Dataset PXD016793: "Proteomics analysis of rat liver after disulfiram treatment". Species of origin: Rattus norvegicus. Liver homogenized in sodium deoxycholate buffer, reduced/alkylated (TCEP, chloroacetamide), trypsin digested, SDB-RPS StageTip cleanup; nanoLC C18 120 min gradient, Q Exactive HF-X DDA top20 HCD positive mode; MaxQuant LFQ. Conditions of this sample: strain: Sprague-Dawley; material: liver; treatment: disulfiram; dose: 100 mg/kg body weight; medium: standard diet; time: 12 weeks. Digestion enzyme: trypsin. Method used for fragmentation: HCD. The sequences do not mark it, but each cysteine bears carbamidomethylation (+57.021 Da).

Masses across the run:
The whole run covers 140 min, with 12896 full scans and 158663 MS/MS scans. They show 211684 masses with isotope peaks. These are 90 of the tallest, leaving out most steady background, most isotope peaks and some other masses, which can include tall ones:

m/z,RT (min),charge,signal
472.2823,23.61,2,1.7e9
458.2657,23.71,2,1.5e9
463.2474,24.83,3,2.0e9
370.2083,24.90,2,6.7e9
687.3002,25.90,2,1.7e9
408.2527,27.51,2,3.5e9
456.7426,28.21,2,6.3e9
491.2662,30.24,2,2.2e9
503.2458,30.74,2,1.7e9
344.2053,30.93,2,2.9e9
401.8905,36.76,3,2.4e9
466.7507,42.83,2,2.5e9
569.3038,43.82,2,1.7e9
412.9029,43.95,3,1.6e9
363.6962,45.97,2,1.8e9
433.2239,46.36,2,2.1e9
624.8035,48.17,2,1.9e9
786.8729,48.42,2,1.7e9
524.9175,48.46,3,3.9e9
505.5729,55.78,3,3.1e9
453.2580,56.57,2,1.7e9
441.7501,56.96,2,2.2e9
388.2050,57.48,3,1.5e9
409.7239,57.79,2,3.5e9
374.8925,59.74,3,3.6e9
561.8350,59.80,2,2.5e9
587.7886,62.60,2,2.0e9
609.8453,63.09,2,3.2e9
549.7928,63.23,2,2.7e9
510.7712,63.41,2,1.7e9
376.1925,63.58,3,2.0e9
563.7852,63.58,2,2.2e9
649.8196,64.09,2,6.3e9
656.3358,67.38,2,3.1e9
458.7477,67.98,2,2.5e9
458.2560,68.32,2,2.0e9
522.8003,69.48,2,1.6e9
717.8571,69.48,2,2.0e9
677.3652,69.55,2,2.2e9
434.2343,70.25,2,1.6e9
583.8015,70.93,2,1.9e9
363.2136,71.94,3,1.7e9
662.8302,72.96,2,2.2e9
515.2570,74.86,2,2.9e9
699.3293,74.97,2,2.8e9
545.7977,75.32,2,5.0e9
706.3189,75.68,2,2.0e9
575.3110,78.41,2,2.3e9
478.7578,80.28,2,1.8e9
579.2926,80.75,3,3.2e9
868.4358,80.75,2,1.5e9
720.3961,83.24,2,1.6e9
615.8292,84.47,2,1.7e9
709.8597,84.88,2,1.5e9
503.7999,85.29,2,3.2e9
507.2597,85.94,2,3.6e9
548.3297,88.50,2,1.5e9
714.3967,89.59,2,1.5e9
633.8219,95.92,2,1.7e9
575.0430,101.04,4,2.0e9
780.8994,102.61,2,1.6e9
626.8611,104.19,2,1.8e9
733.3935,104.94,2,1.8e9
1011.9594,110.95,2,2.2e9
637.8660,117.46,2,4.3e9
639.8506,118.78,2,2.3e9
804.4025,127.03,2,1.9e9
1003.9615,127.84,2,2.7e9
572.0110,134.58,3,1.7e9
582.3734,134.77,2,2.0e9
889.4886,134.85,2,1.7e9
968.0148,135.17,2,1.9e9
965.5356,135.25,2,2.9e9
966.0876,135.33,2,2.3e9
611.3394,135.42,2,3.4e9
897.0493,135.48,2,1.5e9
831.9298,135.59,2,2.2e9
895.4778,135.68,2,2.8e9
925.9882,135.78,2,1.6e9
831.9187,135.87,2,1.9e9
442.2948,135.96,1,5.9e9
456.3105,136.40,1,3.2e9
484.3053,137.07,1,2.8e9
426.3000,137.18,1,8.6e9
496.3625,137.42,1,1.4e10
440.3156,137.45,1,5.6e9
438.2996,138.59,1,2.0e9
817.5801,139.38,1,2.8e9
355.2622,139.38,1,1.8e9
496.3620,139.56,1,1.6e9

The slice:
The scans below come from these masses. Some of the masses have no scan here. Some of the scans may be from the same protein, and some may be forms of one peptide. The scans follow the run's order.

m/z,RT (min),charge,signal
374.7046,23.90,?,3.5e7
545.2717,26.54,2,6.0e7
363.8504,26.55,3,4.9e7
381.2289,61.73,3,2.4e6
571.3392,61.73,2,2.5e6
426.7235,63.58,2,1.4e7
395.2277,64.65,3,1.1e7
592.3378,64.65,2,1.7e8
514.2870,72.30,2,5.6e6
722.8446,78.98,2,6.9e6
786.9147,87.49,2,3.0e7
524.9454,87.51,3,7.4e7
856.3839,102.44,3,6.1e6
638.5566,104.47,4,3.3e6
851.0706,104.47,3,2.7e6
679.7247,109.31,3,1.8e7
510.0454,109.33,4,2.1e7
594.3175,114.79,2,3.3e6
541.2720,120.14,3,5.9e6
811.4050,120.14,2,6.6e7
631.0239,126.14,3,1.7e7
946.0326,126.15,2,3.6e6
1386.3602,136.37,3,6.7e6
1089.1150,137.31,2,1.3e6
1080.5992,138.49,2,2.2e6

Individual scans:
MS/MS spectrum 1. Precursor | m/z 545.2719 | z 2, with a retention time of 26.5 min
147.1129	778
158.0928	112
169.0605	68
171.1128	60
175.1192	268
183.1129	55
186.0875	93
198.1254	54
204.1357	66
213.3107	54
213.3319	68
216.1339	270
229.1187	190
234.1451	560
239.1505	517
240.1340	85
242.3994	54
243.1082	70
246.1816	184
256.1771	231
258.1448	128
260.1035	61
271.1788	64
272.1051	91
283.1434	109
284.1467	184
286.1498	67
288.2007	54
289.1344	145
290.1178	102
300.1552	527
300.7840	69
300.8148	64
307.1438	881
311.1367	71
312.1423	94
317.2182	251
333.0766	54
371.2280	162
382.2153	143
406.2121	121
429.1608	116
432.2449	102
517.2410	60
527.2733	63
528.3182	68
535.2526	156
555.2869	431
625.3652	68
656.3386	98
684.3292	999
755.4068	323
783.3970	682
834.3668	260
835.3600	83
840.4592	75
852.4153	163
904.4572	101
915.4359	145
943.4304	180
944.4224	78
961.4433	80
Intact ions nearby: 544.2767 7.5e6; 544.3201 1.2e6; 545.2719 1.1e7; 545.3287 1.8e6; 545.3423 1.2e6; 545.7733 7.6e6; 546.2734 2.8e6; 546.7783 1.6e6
Matched peaks:
147.1129	y1
307.1438	y2
406.2121	y3
535.2526	y4
834.3668	y7
256.1771	b2
555.2869	b5
684.3292	b6
783.3970	b7
943.4304	b8
289.1344	y2-H2O
290.1178	y2-NH3
517.2410	y4-H2O
239.1505	b2-NH3
656.3386	a6
755.4068	a7
915.4359	a8
229.1187	internal EV
429.1608	internal PSDE
Sequence: VRPSDEVCK
Posterior probability: 0.99
Protein: Cystathionine beta-synthase (Cbs, P32232)

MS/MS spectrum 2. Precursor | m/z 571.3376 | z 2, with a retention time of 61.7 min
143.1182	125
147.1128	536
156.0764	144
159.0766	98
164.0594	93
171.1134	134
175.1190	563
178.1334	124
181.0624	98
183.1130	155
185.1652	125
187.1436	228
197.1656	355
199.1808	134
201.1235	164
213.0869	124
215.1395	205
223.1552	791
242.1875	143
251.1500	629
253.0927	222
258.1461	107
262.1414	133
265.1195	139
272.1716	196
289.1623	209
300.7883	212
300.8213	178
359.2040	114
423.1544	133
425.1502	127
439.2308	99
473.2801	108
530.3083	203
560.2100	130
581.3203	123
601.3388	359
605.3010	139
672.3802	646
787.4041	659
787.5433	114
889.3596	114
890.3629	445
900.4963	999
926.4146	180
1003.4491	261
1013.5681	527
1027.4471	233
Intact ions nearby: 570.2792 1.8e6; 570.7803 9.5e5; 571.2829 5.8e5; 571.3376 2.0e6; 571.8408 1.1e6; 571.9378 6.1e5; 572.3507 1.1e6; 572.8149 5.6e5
Matched peaks:
175.1190	y1
473.2801	y4
530.3083	y5
601.3388	y6
672.3802	y7
787.4041	y8
900.4963	y9
1013.5681	y10
242.1875	b2
Sequence: KLLDAAGANLR
Posterior probability: 0.99
Protein: Glyoxylate reductase/hydroxypyruvate reductase (Grhpr, A0A8J8XIM5)

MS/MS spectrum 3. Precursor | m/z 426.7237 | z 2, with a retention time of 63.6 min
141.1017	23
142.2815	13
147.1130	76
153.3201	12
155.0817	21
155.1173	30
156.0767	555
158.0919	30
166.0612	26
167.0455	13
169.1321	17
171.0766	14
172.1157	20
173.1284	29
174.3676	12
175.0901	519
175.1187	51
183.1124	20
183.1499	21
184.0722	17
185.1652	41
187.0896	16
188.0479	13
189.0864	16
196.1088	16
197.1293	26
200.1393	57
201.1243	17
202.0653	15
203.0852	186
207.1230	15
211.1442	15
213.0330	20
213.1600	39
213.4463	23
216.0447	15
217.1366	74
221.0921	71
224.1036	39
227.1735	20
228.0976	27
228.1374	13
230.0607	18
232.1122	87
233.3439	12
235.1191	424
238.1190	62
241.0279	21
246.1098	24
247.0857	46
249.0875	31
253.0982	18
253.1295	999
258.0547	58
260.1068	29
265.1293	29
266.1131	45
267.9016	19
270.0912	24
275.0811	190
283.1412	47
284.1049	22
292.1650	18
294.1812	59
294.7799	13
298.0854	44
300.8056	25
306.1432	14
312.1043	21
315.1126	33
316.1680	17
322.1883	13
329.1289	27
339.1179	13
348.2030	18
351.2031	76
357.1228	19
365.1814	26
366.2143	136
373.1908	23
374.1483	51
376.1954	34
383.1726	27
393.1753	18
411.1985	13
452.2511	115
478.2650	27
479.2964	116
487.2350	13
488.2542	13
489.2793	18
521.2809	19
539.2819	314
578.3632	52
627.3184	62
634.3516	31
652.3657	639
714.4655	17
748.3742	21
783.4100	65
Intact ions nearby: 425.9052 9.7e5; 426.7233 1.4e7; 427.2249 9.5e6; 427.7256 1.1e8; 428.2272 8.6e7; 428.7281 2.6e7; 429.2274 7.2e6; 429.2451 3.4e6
Matched peaks:
156.0767	y1
253.1295	y2
366.2143	y3
479.2964	y4
578.3632	y5
275.0811	b2
374.1483	b3
487.2350	b4
235.1191	y2-H2O
348.2030	y3-H2O
258.0547	b2-NH3
357.1228	b3-NH3
247.0857	a2
373.1908	internal CVI
Sequence: NCVILPH
Posterior probability: 0.95
Protein: Glyoxylate reductase/hydroxypyruvate reductase (Grhpr, A0A8J8XIM5)

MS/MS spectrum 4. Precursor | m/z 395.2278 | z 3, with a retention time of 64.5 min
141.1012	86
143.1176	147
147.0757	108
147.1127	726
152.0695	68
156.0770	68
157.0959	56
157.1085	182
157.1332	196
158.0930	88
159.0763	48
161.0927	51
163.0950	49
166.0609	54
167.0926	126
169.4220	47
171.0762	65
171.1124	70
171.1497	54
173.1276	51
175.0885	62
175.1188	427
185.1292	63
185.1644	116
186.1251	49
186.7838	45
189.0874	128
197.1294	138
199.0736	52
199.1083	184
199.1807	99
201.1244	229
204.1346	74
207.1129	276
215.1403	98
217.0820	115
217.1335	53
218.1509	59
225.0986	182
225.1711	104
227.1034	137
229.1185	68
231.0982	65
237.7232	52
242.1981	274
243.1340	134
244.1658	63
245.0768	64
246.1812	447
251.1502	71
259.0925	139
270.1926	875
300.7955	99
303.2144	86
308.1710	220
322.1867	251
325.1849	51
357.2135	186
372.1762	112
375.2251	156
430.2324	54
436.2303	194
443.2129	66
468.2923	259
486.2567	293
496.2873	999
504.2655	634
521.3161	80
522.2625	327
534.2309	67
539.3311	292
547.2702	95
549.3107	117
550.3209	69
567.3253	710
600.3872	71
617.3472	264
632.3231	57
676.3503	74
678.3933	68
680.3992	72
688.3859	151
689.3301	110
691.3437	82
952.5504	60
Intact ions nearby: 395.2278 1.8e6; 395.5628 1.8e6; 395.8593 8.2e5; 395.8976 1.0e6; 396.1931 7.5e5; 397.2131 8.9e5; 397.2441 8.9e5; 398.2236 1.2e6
Matched peaks:
147.1127	y1
246.1812	y2
375.2251	y3
504.2655	y4
617.3472	y5
688.3859	y6
270.1926	b2
496.2873	b4
567.3253	b5
357.2135	y3-H2O
486.2567	y4-H2O
175.1188	b3-H2O 2+
549.3107	b5-H2O
242.1981	a2
468.2923	a4
539.3311	a5
157.1332	internal AI-CO
185.1292	internal AI
199.1083	internal PE-CO
201.1244	internal EV-CO
215.1403	internal IE-CO
227.1034	internal PE
229.1185	internal EV
231.0982	internal EE-CO
243.1340	internal IE
259.0925	internal EE
372.1762	internal IEE
443.2129	internal EAIE
Sequence: RLPEAIEEVK
Posterior probability: 0.99
Protein: Glyoxylate reductase/hydroxypyruvate reductase (Grhpr, A0A8J8XIM5)

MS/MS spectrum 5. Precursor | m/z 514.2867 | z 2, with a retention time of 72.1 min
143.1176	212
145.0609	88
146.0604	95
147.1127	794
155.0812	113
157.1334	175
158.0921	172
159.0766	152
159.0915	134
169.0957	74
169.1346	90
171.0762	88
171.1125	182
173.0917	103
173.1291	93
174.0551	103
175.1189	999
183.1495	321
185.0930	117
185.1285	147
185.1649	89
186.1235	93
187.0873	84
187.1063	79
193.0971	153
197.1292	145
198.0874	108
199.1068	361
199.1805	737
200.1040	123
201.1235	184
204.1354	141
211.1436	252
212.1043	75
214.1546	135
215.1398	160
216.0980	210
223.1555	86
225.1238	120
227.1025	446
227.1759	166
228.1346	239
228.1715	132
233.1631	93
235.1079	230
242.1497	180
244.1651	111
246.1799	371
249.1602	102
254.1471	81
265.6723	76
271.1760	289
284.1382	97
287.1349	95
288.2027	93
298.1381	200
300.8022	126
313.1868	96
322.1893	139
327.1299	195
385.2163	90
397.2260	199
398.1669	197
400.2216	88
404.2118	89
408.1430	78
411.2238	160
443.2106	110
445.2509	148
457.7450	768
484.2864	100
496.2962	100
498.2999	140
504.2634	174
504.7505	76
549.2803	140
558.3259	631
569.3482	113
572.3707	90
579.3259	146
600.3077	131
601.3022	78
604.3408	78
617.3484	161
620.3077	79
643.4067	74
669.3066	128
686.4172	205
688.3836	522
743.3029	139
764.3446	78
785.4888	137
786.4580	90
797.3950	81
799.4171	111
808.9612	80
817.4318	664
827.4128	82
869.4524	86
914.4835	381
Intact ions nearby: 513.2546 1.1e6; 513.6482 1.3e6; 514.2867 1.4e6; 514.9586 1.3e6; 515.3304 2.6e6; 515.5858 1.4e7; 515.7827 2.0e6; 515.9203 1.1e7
Relative to scan 4, this peptide measures about 156.10 Da lighter. Shared peaks include scan 4's y1, y2, y4, y5 and y6. Moved by the same mass: scan 4's b5 to 411.2238 (b4 here).
Matched peaks:
147.1127	y1
246.1799	y2
504.2634	y4
617.3484	y5
688.3836	y6
817.4318	y7
914.4835	y8
457.7450	y8 2+
211.1436	b2
411.2238	b4
228.1715	y2-H2O
799.4171	y7-H2O
183.1495	a2
298.1381	internal PEA
443.2106	internal EAIE
669.3066	internal PEAIEE
Sequence: LPEAIEEVK
Posterior probability: 0.99
Protein: Glyoxylate reductase/hydroxypyruvate reductase (Grhpr, A0A8J8XIM5)

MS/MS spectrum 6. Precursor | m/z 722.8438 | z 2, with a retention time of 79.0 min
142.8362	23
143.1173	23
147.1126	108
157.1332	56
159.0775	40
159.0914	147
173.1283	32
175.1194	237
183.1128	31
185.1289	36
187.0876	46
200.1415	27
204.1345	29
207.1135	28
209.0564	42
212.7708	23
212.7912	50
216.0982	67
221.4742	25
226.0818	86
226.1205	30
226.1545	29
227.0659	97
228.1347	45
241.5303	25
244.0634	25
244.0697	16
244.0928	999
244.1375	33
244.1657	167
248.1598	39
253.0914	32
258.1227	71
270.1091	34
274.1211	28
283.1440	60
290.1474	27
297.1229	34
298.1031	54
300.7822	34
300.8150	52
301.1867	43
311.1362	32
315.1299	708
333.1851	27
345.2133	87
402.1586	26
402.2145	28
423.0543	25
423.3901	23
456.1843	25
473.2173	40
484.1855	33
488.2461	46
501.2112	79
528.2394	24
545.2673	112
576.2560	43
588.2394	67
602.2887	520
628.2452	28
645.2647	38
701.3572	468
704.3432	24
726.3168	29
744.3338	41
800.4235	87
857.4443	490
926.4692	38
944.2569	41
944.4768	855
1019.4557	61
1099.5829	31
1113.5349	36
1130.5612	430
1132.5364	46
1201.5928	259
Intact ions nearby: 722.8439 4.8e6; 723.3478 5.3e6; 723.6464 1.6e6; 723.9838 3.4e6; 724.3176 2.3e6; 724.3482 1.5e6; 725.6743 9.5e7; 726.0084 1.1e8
Matched peaks:
175.1194	y1
290.1474	y2
488.2461	y4
545.2673	y5
602.2887	y6
701.3572	y7
800.4235	y8
857.4443	y9
944.4768	y10
1130.5612	y11
1201.5928	y12
244.0928	b2
315.1299	b3
501.2112	b4
588.2394	b5
645.2647	b6
744.3338	b7
528.2394	y5-NH3
926.4692	y10-H2O
1113.5349	y11-NH3
226.0818	b2-H2O
227.0659	b2-NH3
297.1229	b3-H2O
298.1031	b3-NH3
484.1855	b4-NH3
628.2452	b6-NH3
726.3168	b7-H2O
216.0982	a2
473.2173	a4
258.1227	internal AW
274.1211	internal WS
159.0914	Imm-W
Sequence: DQAWSGVVGGPTDR
Posterior probability: 0.99
Protein: Cystathionine beta-synthase (Cbs, P32232)

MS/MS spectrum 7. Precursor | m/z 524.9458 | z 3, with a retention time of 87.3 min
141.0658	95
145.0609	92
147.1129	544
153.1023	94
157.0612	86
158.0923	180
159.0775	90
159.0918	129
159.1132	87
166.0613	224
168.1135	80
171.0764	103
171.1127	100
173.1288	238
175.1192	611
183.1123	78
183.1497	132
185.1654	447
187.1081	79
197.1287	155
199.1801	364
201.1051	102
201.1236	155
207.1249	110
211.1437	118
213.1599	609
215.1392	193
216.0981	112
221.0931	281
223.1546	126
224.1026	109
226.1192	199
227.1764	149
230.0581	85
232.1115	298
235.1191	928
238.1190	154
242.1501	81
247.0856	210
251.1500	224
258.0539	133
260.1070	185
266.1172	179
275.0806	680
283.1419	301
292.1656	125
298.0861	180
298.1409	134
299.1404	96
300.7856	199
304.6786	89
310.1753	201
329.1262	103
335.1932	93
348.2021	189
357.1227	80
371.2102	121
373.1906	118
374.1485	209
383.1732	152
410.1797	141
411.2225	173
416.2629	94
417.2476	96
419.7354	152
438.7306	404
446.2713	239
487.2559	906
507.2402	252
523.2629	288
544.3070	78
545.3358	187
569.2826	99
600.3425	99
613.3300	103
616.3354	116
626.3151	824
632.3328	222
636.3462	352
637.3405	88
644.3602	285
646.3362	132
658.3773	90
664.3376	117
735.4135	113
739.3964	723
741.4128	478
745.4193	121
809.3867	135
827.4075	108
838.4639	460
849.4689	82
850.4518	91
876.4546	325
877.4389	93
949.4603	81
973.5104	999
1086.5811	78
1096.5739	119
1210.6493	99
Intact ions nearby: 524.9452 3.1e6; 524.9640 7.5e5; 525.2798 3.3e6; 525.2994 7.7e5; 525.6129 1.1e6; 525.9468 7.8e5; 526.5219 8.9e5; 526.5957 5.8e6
Relative to scan 3, the neutral mass is about 720.38 Da heavier. Shared peaks include scan 3's b2 and b3. Shifted by that mass: scan 3's y1 to 876.4546 (y8 here), y2 to 973.5104 (y9 here), y3 to 1086.5811 (y10 here).
Matched peaks:
147.1129	y1
310.1753	y2
411.2225	y3
569.2826	y5
626.3151	y6
739.3964	y7
876.4546	y8
438.7306	y8 2+
973.5104	y9
487.2559	y9 2+
1086.5811	y10
600.3425	y11 2+
275.0806	b2
374.1485	b3
632.3328	b12 2+
292.1656	y2-H2O
258.0539	b2-NH3
357.1227	b3-NH3
247.0856	a2
216.0981	internal GSA
348.2021	internal LPH
373.1906	internal CVI
Sequence: NCVILPHIGSATYK
Posterior probability: 0.99
Protein: Glyoxylate reductase/hydroxypyruvate reductase (Grhpr, A0A8J8XIM5)

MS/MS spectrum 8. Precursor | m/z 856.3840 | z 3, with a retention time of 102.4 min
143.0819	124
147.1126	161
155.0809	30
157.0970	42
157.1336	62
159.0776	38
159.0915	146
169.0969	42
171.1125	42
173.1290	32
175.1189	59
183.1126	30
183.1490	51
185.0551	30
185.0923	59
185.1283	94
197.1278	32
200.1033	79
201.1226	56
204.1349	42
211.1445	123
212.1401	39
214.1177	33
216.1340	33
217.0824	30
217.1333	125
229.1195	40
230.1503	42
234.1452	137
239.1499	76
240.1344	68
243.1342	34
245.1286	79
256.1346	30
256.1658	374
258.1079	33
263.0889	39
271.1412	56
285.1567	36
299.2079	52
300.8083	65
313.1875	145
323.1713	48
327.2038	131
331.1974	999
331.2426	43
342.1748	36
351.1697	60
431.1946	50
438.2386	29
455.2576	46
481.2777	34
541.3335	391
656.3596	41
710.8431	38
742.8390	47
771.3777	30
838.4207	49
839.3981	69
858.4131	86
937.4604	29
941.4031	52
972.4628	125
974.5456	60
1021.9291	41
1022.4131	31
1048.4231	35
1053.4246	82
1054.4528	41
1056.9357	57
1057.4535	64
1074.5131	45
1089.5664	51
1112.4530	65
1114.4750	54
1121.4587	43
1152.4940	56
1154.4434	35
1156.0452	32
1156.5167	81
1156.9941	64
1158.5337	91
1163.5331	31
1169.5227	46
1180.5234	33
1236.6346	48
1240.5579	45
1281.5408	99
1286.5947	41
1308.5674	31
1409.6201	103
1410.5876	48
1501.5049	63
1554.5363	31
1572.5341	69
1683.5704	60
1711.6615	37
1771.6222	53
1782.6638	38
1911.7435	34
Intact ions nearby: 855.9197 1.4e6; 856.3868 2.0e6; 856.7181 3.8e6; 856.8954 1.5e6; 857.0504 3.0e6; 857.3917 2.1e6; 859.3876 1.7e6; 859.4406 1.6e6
Matched peaks:
147.1126	y1
234.1452	y2
331.1974	y3
541.3335	y5
656.3596	y6
771.3777	y7
858.4131	y8
972.4628	y9
1158.5337	y10
1286.5947	y11
1056.9357	y18 2+
143.0819	b2
256.1658	b3
327.2038	b4
455.2576	b5
1053.4246	b10
1152.4940	b11
1281.5408	b12
1409.6201	b13
1911.7435	b17
216.1340	y2-H2O
313.1875	y3-H2O
157.0970	y3-H2O 2+
1048.4231	y18-NH3 2+
1112.4530	y19-NH3 2+
438.2386	b5-NH3
299.2079	a4
157.1336	internal AL-CO
183.1490	internal PI-CO
185.0923	internal PS
185.1283	internal AL
200.1033	internal AQ
201.1226	internal EV-CO
211.1445	internal PI
229.1195	internal EV
258.1079	internal EQ
271.1412	internal AQA
159.0915	Imm-W
Sequence: AALAQATDCEVEQWNSDDPIPSK plus a sodium ion in place of a proton (+21.982 Da), site not determined
Posterior probability: 0.90
Protein: a variant or close relative of Glyoxylate reductase/hydroxypyruvate reductase (Grhpr, A0A8J8XIM5)

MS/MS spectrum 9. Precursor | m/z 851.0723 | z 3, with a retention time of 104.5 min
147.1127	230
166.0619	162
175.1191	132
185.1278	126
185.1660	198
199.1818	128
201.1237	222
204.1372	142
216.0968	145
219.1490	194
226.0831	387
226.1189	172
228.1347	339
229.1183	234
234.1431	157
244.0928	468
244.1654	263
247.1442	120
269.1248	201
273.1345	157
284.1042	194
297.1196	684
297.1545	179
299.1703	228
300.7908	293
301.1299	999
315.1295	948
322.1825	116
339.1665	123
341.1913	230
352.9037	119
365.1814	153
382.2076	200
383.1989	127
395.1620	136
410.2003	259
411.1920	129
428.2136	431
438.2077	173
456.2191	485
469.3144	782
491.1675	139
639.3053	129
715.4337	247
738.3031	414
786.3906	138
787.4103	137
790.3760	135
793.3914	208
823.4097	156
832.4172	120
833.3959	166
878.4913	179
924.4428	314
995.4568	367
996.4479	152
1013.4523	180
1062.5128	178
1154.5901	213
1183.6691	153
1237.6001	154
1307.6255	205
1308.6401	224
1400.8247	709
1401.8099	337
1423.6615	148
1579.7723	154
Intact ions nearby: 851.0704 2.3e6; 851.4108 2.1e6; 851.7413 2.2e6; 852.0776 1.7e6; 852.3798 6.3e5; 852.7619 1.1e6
Matched peaks:
147.1127	y1
341.1913	y3
456.2191	y4
793.3914	y7
924.4428	y8
995.4568	y9
1579.7723	y15
790.3760	y15 2+
1062.5128	y20 2+
244.0928	b2
315.1295	b3
428.2136	b4
786.3906	b7
438.2077	y4-H2O
226.0831	b2-H2O
297.1196	b3-H2O
410.2003	b4-H2O
411.1920	b4-NH3
216.0968	a2
299.1703	internal NAL
Sequence: ENALVQMADGSQAQLAMSHLN(deam)GHK
Posterior probability: 0.90
Protein: Polypyrimidine tract-binding protein 1 (Ptbp1, Q00438)

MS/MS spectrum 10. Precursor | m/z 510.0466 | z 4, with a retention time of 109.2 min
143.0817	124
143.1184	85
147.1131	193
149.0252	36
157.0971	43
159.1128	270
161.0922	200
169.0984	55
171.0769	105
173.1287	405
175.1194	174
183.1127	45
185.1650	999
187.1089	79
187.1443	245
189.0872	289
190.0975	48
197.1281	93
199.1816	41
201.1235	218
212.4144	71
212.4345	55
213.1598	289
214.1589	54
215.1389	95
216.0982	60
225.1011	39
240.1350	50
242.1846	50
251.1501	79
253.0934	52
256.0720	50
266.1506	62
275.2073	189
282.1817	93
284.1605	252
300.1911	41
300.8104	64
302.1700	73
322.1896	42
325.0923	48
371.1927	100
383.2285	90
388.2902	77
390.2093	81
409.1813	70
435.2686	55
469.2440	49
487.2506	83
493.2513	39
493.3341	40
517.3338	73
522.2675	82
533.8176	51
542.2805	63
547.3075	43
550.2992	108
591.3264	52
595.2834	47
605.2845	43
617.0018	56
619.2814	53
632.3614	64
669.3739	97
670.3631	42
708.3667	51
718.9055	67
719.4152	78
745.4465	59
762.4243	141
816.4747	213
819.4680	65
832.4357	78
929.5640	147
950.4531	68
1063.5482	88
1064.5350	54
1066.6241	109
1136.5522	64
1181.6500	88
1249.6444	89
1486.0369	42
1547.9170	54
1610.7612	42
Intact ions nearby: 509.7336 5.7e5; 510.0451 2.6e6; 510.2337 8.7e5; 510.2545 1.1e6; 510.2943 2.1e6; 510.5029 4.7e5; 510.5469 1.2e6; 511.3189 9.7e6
Matched peaks:
147.1131	y1
275.2073	y2
388.2902	y3
517.3338	y4
632.3614	y5
745.4465	y6
816.4747	y7
929.5640	y8
1066.6241	y9
533.8176	y9 2+
1181.6500	y10
591.3264	y10 2+
669.3739	y12 2+
718.9055	y13 2+
762.4243	y14 2+
213.1598	b2
300.1911	b3
282.1817	b3-H2O
383.2285	b4-H2O
185.1650	a2
284.1605	internal IST-H2O
302.1700	internal IST
322.1896	internal HLA
371.1927	internal VGVD
409.1813	internal GVDH
435.2686	internal HLAL
Sequence: VISTLSVGVDHLALDEIKK
Posterior probability: 0.99
Protein: Glyoxylate reductase/hydroxypyruvate reductase (Grhpr, A0A8J8XIM5)

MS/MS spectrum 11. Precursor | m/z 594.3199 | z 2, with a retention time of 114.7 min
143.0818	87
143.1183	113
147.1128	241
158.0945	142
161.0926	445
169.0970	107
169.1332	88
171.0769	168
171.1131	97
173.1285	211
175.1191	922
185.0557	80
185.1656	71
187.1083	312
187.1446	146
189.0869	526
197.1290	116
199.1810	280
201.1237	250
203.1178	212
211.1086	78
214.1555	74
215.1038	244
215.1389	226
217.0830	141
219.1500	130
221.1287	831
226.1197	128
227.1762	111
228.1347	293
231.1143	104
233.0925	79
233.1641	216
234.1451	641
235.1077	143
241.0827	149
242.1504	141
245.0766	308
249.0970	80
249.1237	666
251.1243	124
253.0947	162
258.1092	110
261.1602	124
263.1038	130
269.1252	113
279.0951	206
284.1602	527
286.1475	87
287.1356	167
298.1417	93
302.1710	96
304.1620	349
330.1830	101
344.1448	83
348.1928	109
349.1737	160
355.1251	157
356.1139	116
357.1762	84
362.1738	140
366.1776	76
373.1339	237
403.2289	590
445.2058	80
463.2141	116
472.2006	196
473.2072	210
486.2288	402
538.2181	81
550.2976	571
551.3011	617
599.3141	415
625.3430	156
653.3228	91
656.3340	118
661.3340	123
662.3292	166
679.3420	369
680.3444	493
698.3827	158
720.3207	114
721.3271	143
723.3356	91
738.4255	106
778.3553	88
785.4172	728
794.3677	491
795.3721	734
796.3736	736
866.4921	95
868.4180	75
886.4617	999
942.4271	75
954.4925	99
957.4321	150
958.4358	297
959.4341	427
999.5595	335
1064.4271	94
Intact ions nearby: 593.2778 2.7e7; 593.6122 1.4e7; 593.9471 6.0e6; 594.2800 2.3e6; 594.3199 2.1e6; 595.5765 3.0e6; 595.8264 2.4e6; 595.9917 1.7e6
Matched peaks: none made
Sequence: none found

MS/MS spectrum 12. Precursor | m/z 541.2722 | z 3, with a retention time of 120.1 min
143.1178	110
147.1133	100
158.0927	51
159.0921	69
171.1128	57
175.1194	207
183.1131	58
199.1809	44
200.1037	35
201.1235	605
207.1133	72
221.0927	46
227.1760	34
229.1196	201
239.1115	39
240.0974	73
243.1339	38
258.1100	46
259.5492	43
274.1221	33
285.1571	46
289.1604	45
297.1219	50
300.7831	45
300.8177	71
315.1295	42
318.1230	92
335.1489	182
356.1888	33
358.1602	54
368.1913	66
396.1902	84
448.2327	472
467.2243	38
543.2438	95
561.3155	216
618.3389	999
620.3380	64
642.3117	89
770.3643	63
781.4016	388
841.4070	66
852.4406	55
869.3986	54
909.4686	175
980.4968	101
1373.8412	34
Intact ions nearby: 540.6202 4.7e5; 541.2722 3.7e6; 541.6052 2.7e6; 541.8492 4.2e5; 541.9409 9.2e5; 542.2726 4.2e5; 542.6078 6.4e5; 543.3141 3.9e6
Matched peaks:
175.1194	y1
335.1489	y2
448.2327	y3
561.3155	y4
618.3389	y5
781.4016	y6
852.4406	y7
909.4686	y8
980.4968	y9
229.1196	b2
358.1602	b3
543.2438	b5
642.3117	b6
770.3643	b8
841.4070	b9
158.0927	y1-NH3
318.1230	y2-NH3
201.1235	a2
143.1178	internal VA-CO
171.1128	internal VA
199.1809	internal LL-CO
200.1037	internal AGA
221.0927	internal YG
227.1760	internal LL
240.0974	internal EQ-H2O
243.1339	internal LE
258.1100	internal EQ
274.1221	internal LC
285.1571	internal QGV
297.1219	internal EQG-H2O
315.1295	internal EQG
Sequence: DLEQGVAGAYGLLCR
Posterior probability: 0.99
Protein: Glyoxylate reductase/hydroxypyruvate reductase (Grhpr, A0A8J8XIM5)

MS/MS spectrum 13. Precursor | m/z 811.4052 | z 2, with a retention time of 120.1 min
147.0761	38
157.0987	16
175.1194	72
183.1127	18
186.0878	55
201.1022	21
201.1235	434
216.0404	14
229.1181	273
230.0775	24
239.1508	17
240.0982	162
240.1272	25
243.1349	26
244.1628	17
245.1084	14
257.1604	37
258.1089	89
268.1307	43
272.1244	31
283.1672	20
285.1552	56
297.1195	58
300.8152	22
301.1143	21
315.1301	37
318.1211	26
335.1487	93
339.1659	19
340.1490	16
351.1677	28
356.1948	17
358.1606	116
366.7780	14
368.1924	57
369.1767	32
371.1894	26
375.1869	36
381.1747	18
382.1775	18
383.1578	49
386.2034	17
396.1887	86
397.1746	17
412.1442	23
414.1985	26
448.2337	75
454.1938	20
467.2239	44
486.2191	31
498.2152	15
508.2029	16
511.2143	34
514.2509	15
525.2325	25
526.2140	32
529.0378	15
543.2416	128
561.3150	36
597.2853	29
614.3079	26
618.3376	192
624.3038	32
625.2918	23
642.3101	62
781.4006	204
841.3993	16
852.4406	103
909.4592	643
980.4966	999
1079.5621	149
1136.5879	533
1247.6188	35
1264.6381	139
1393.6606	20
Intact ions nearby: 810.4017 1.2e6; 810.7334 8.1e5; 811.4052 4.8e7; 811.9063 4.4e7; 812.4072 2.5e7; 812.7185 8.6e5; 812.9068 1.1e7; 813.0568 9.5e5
The same neutral mass as scan 12, at another charge and at about the same time. The peaks in common include that scan's y2, y3, y4, y5, y6, y7, y8 and y9.
Matched peaks:
175.1194	y1
335.1487	y2
448.2337	y3
561.3150	y4
618.3376	y5
781.4006	y6
852.4406	y7
909.4592	y8
980.4966	y9
1079.5621	y10
1136.5879	y11
1264.6381	y12
229.1181	b2
358.1606	b3
486.2191	b4
543.2416	b5
642.3101	b6
841.3993	b9
318.1211	y2-NH3
1247.6188	y12-NH3
340.1490	b3-H2O
525.2325	b5-H2O
526.2140	b5-NH3
624.3038	b6-H2O
201.1235	a2
157.0987	internal GV
186.0878	internal QG
240.0982	internal EQ-H2O
243.1349	internal LE
258.1089	internal EQ
285.1552	internal QGV
297.1195	internal EQG-H2O
315.1301	internal EQG
356.1948	internal QGVA
371.1894	internal LEQ
414.1985	internal EQGV
Sequence: DLEQGVAGAYGLLCR
Posterior probability: 0.99
Protein: Glyoxylate reductase/hydroxypyruvate reductase (Grhpr, A0A8J8XIM5)

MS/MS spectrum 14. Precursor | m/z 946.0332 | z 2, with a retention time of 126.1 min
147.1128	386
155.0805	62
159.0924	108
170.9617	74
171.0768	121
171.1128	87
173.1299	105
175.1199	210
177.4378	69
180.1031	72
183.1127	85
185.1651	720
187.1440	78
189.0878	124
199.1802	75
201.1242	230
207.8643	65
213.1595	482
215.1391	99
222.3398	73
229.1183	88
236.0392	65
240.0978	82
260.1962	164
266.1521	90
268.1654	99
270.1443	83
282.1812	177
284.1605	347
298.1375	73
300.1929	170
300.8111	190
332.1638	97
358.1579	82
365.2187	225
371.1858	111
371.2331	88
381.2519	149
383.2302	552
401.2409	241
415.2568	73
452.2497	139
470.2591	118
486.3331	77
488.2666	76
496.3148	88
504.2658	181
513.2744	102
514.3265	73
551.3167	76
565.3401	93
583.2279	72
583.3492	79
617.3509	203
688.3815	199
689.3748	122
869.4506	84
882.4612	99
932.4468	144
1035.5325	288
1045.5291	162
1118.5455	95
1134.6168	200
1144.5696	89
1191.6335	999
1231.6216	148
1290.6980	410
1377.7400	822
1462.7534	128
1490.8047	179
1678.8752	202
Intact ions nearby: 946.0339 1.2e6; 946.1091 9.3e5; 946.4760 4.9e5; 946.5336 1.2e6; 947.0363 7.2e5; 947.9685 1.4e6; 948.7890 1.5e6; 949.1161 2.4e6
Compared with scan 10, this peptide measures about 146.11 Da lighter. Shared peaks include scan 10's b2, b3 and y1. Moved by the same mass, divided by the ion's charge: scan 10's y10 to 1035.5325 (y9 here), y14 2+ to 689.3748 (y13 2+ here).
Matched peaks:
147.1128	y1
260.1962	y2
504.2658	y4
617.3509	y5
688.3815	y6
1035.5325	y9
1134.6168	y10
1191.6335	y11
1290.6980	y12
1377.7400	y13
689.3748	y13 2+
1490.8047	y14
1678.8752	y16
213.1595	b2
300.1929	b3
401.2409	b4
514.3265	b5
371.2331	y3-H2O
282.1812	b3-H2O
383.2302	b4-H2O
496.3148	b5-H2O
583.3492	b6-H2O
185.1651	a2
171.0768	internal ST-H2O
173.1299	internal IS-CO
183.1127	internal IS-H2O
187.1440	internal TL-CO
189.0878	internal ST
201.1242	internal IS
215.1391	internal TL
229.1183	internal LD
358.1579	internal LDE
415.2568	internal ISTL
Sequence: VISTLSVGVD(-h2o)HLALDEIK
Posterior probability: 0.85
Other contenders: none of these (0.15)
Protein: Glyoxylate reductase/hydroxypyruvate reductase (Grhpr, A0A8J8XIM5)

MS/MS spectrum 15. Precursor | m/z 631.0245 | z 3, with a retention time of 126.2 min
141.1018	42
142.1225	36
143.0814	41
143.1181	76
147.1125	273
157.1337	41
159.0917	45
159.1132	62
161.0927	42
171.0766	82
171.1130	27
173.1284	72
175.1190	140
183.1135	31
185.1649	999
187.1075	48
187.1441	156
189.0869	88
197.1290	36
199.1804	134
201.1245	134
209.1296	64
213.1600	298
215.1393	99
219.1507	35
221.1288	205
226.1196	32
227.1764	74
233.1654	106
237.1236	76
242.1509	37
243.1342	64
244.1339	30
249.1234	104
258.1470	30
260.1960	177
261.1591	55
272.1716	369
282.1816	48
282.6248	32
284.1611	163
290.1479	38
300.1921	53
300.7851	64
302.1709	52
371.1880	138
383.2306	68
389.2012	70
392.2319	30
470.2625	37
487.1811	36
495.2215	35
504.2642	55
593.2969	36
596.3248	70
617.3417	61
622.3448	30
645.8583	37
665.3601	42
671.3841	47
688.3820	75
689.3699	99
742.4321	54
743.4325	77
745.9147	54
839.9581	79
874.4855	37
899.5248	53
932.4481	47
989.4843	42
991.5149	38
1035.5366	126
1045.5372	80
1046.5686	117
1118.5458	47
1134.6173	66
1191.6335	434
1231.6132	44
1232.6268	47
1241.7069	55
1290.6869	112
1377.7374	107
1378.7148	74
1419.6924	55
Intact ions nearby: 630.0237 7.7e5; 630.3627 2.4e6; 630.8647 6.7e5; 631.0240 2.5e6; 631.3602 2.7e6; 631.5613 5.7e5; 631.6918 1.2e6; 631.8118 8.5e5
The same neutral mass as scan 14, at another charge and at about the same time. The peaks in common include scan 14's y5, y6, y9, y10, y11, y12, y13 and y13 2+.
Matched peaks:
147.1125	y1
260.1960	y2
504.2642	y4
617.3417	y5
688.3820	y6
1035.5366	y9
1134.6173	y10
1191.6335	y11
596.3248	y11 2+
1290.6869	y12
645.8583	y12 2+
1377.7374	y13
689.3699	y13 2+
745.9147	y14 2+
839.9581	y16 2+
213.1600	b2
300.1921	b3
392.2319	y7-H2O 2+
282.1816	b3-H2O
383.2306	b4-H2O
185.1649	a2
159.1132	internal SV-CO
161.0927	internal ST-CO
171.0766	internal ST-H2O
173.1284	internal IS-CO
183.1135	internal IS-H2O
187.1075	internal SV
187.1441	internal TL-CO
189.0869	internal ST
197.1290	internal TL-H2O
201.1245	internal IS
215.1393	internal TL
243.1342	internal EI
284.1611	internal IST-H2O
302.1709	internal IST
389.2012	internal STLS
Sequence: VISTLSVGVD(-h2o)HLALDEIK
Posterior probability: 0.85
Other contenders: none of these (0.15)
Protein: Glyoxylate reductase/hydroxypyruvate reductase (Grhpr, A0A8J8XIM5)

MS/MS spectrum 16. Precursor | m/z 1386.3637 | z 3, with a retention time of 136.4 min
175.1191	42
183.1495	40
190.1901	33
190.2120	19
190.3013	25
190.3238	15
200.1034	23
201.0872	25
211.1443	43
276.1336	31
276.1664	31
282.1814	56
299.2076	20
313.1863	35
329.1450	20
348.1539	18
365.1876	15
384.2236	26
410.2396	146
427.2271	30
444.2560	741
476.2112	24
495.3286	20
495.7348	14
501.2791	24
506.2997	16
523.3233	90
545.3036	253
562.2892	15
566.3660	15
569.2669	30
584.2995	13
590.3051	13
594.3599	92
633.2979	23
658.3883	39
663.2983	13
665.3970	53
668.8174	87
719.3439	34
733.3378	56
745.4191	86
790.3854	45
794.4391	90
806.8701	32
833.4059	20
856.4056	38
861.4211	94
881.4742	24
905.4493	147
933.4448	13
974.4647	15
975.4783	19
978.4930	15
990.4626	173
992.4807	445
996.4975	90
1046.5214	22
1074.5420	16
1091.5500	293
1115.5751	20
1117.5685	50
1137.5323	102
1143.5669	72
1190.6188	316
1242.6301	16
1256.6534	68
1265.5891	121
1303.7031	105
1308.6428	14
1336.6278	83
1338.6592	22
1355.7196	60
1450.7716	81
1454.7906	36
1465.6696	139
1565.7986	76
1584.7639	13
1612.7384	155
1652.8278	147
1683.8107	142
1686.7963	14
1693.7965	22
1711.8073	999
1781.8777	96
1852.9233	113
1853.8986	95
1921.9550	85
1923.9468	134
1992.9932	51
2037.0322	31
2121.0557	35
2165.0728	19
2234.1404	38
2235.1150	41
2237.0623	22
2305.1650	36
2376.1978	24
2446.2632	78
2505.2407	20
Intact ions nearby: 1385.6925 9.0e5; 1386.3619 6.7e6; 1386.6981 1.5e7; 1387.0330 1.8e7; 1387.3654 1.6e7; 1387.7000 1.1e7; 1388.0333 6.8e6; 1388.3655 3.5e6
Matched peaks:
175.1191	y1
276.1664	y2
444.2560	y4
545.3036	y5
658.3883	y6
745.4191	y7
905.4493	y8
992.4807	y9
1091.5500	y10
1190.6188	y11
1303.7031	y12
1450.7716	y13
1565.7986	y14
1652.8278	y15
1781.8777	y16
1852.9233	y17
1923.9468	y18
2037.0322	y19
2165.0728	y20
2446.2632	y23
590.3051	b5
719.3439	b6
790.3854	b7
861.4211	b8
990.4626	b9
495.7348	b9 2+
1137.5323	b10
569.2669	b10 2+
1265.5891	b11
633.2979	b11 2+
1336.6278	b12
668.8174	b12 2+
1465.6696	b13
733.3378	b13 2+
1612.7384	b14
806.8701	b14 2+
1711.8073	b15
856.4056	b15 2+
1921.9550	b17
1992.9932	b18
2121.0557	b19
2234.1404	b20
1117.5685	b20 2+
2305.1650	b21
2376.1978	b22
2505.2407	b23
427.2271	y4-NH3
974.4647	y9-H2O
1693.7965	b15-H2O
1683.8107	a15
183.1495	internal PI-CO
200.1034	internal QA
201.0872	internal EA
211.1443	internal PI
276.1336	internal FQ
282.1814	internal PIA
313.1863	internal IAQ
329.1450	internal QEA
348.1539	internal AEF
384.2236	internal AQLA
410.2396	internal PIAQ
476.2112	internal AEFQ
523.3233	internal PIAQL
594.3599	internal PIAQLA
Sequence: (pyro)-QPRPQEAAEFQAEFVPIAQLAAESDFIVVSCSLTPATR
Posterior probability: 0.99
Protein: Glyoxylate reductase/hydroxypyruvate reductase (Grhpr, A0A8J8XIM5)

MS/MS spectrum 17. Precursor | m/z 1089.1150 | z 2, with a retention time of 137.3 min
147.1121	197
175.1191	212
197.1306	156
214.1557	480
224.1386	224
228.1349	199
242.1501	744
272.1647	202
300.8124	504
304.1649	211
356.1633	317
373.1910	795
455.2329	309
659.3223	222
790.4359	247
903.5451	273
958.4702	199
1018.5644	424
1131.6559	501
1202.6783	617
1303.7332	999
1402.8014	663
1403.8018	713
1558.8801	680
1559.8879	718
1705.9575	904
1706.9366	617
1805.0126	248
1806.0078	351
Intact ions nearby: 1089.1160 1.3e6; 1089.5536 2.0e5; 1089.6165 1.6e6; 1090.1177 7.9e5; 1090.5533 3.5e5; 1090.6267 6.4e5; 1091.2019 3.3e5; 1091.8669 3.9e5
Matched peaks:
175.1191	y1
903.5451	y8
1018.5644	y9
1131.6559	y10
1202.6783	y11
1303.7332	y12
1402.8014	y13
1558.8801	y15
1705.9575	y16
1805.0126	y17
242.1501	b2
373.1910	b3
224.1386	b2-H2O
356.1633	b3-NH3
455.2329	b4-NH3
659.3223	b6-NH3
214.1557	a2
228.1349	internal LN
304.1649	internal VFG
1403.8018	y13 iso1
1559.8879	y15 iso1
1806.0078	y17 iso1
Sequence: QLMVFGVVTAIDLLNFVAAR
Posterior probability: 0.99
Protein: Cystathionine beta-synthase (Cbs, P32232)

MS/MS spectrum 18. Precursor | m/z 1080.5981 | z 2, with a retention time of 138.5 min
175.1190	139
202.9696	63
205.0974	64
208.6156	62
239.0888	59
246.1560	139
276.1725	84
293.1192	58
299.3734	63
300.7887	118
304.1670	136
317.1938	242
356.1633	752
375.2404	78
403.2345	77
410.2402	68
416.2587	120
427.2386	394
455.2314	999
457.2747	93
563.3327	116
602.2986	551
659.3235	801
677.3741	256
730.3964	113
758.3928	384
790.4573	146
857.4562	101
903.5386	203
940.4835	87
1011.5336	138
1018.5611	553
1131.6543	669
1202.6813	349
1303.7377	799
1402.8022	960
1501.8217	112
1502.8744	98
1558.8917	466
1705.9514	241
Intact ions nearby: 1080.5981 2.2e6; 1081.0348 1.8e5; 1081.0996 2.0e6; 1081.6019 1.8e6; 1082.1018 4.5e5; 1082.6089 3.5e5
Against scan 17, the neutral mass is about 17.03 Da lighter. Shared peaks include that scan's y8, y9, y10, y11, y12, y13, y15 and y16. Shifted by that mass: scan 17's b3 to 356.1633.
Matched peaks:
175.1190	y1
246.1560	y2
317.1938	y3
416.2587	y4
563.3327	y5
677.3741	y6
790.4573	y7
903.5386	y8
1018.5611	y9
1131.6543	y10
1202.6813	y11
1303.7377	y12
1402.8022	y13
1558.8917	y15
1705.9514	y16
356.1633	b3
455.2314	b4
602.2986	b5
659.3235	b6
758.3928	b7
857.4562	b8
940.4835	b9-H2O
1011.5336	b10-H2O
427.2386	a4
730.3964	a7
205.0974	internal FG
304.1670	internal VFG
403.2345	internal VFGV
Sequence: (pyro)-QLMVFGVVTAIDLLNFVAAR
Posterior probability: 0.99
Protein: Cystathionine beta-synthase (Cbs, P32232)

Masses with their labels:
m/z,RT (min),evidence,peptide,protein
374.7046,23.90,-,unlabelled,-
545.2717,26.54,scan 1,VRPSDEVCK,Cbs
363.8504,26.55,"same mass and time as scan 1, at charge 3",VRPSDEVCK,Cbs
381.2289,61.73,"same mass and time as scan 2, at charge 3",KLLDAAGANLR,Grhpr
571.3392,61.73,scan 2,KLLDAAGANLR,Grhpr
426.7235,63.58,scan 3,NCVILPH,Grhpr
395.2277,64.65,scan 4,RLPEAIEEVK,Grhpr
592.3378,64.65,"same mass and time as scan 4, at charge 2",RLPEAIEEVK,Grhpr
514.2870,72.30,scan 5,LPEAIEEVK,Grhpr
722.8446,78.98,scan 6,DQAWSGVVGGPTDR,Cbs
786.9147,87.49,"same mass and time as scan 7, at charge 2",NCVILPHIGSATYK,Grhpr
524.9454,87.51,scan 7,NCVILPHIGSATYK,Grhpr
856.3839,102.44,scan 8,"AALAQATDCEVEQWNSDDPIPSK and a sodium ion in place of a proton (+21.982 Da), position not fixed by the fragments",a variant or close relative of Grhpr
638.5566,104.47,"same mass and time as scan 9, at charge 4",ENALVQMADGSQAQLAMSHLN(deam)GHK,Ptbp1
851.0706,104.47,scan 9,ENALVQMADGSQAQLAMSHLN(deam)GHK,Ptbp1
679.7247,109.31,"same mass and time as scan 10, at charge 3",VISTLSVGVDHLALDEIKK,Grhpr
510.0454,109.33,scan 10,VISTLSVGVDHLALDEIKK,Grhpr
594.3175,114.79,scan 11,unlabelled,-
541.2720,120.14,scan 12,DLEQGVAGAYGLLCR,Grhpr
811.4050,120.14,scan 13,DLEQGVAGAYGLLCR,Grhpr
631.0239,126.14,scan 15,VISTLSVGVD(-h2o)HLALDEIK,Grhpr
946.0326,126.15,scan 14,VISTLSVGVD(-h2o)HLALDEIK,Grhpr
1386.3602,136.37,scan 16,(pyro)-QPRPQEAAEFQAEFVPIAQLAAESDFIVVSCSLTPATR,Grhpr
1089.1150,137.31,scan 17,QLMVFGVVTAIDLLNFVAAR,Cbs
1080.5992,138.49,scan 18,(pyro)-QLMVFGVVTAIDLLNFVAAR,Cbs

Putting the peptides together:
- Scans 1, 6, 17 and 18: 3 peptides of Cystathionine beta-synthase (Cbs, P32232). These scans cover residues 469-477, 516-529 and 537-556 of its 561 residues.
- Scans 2, 3, 4, 5, 7, 8, 10, 12, 13, 14, 15 and 16: 10 peptides of Glyoxylate reductase/hydroxypyruvate reductase (Grhpr, A0A8J8XIM5) or of its close relatives.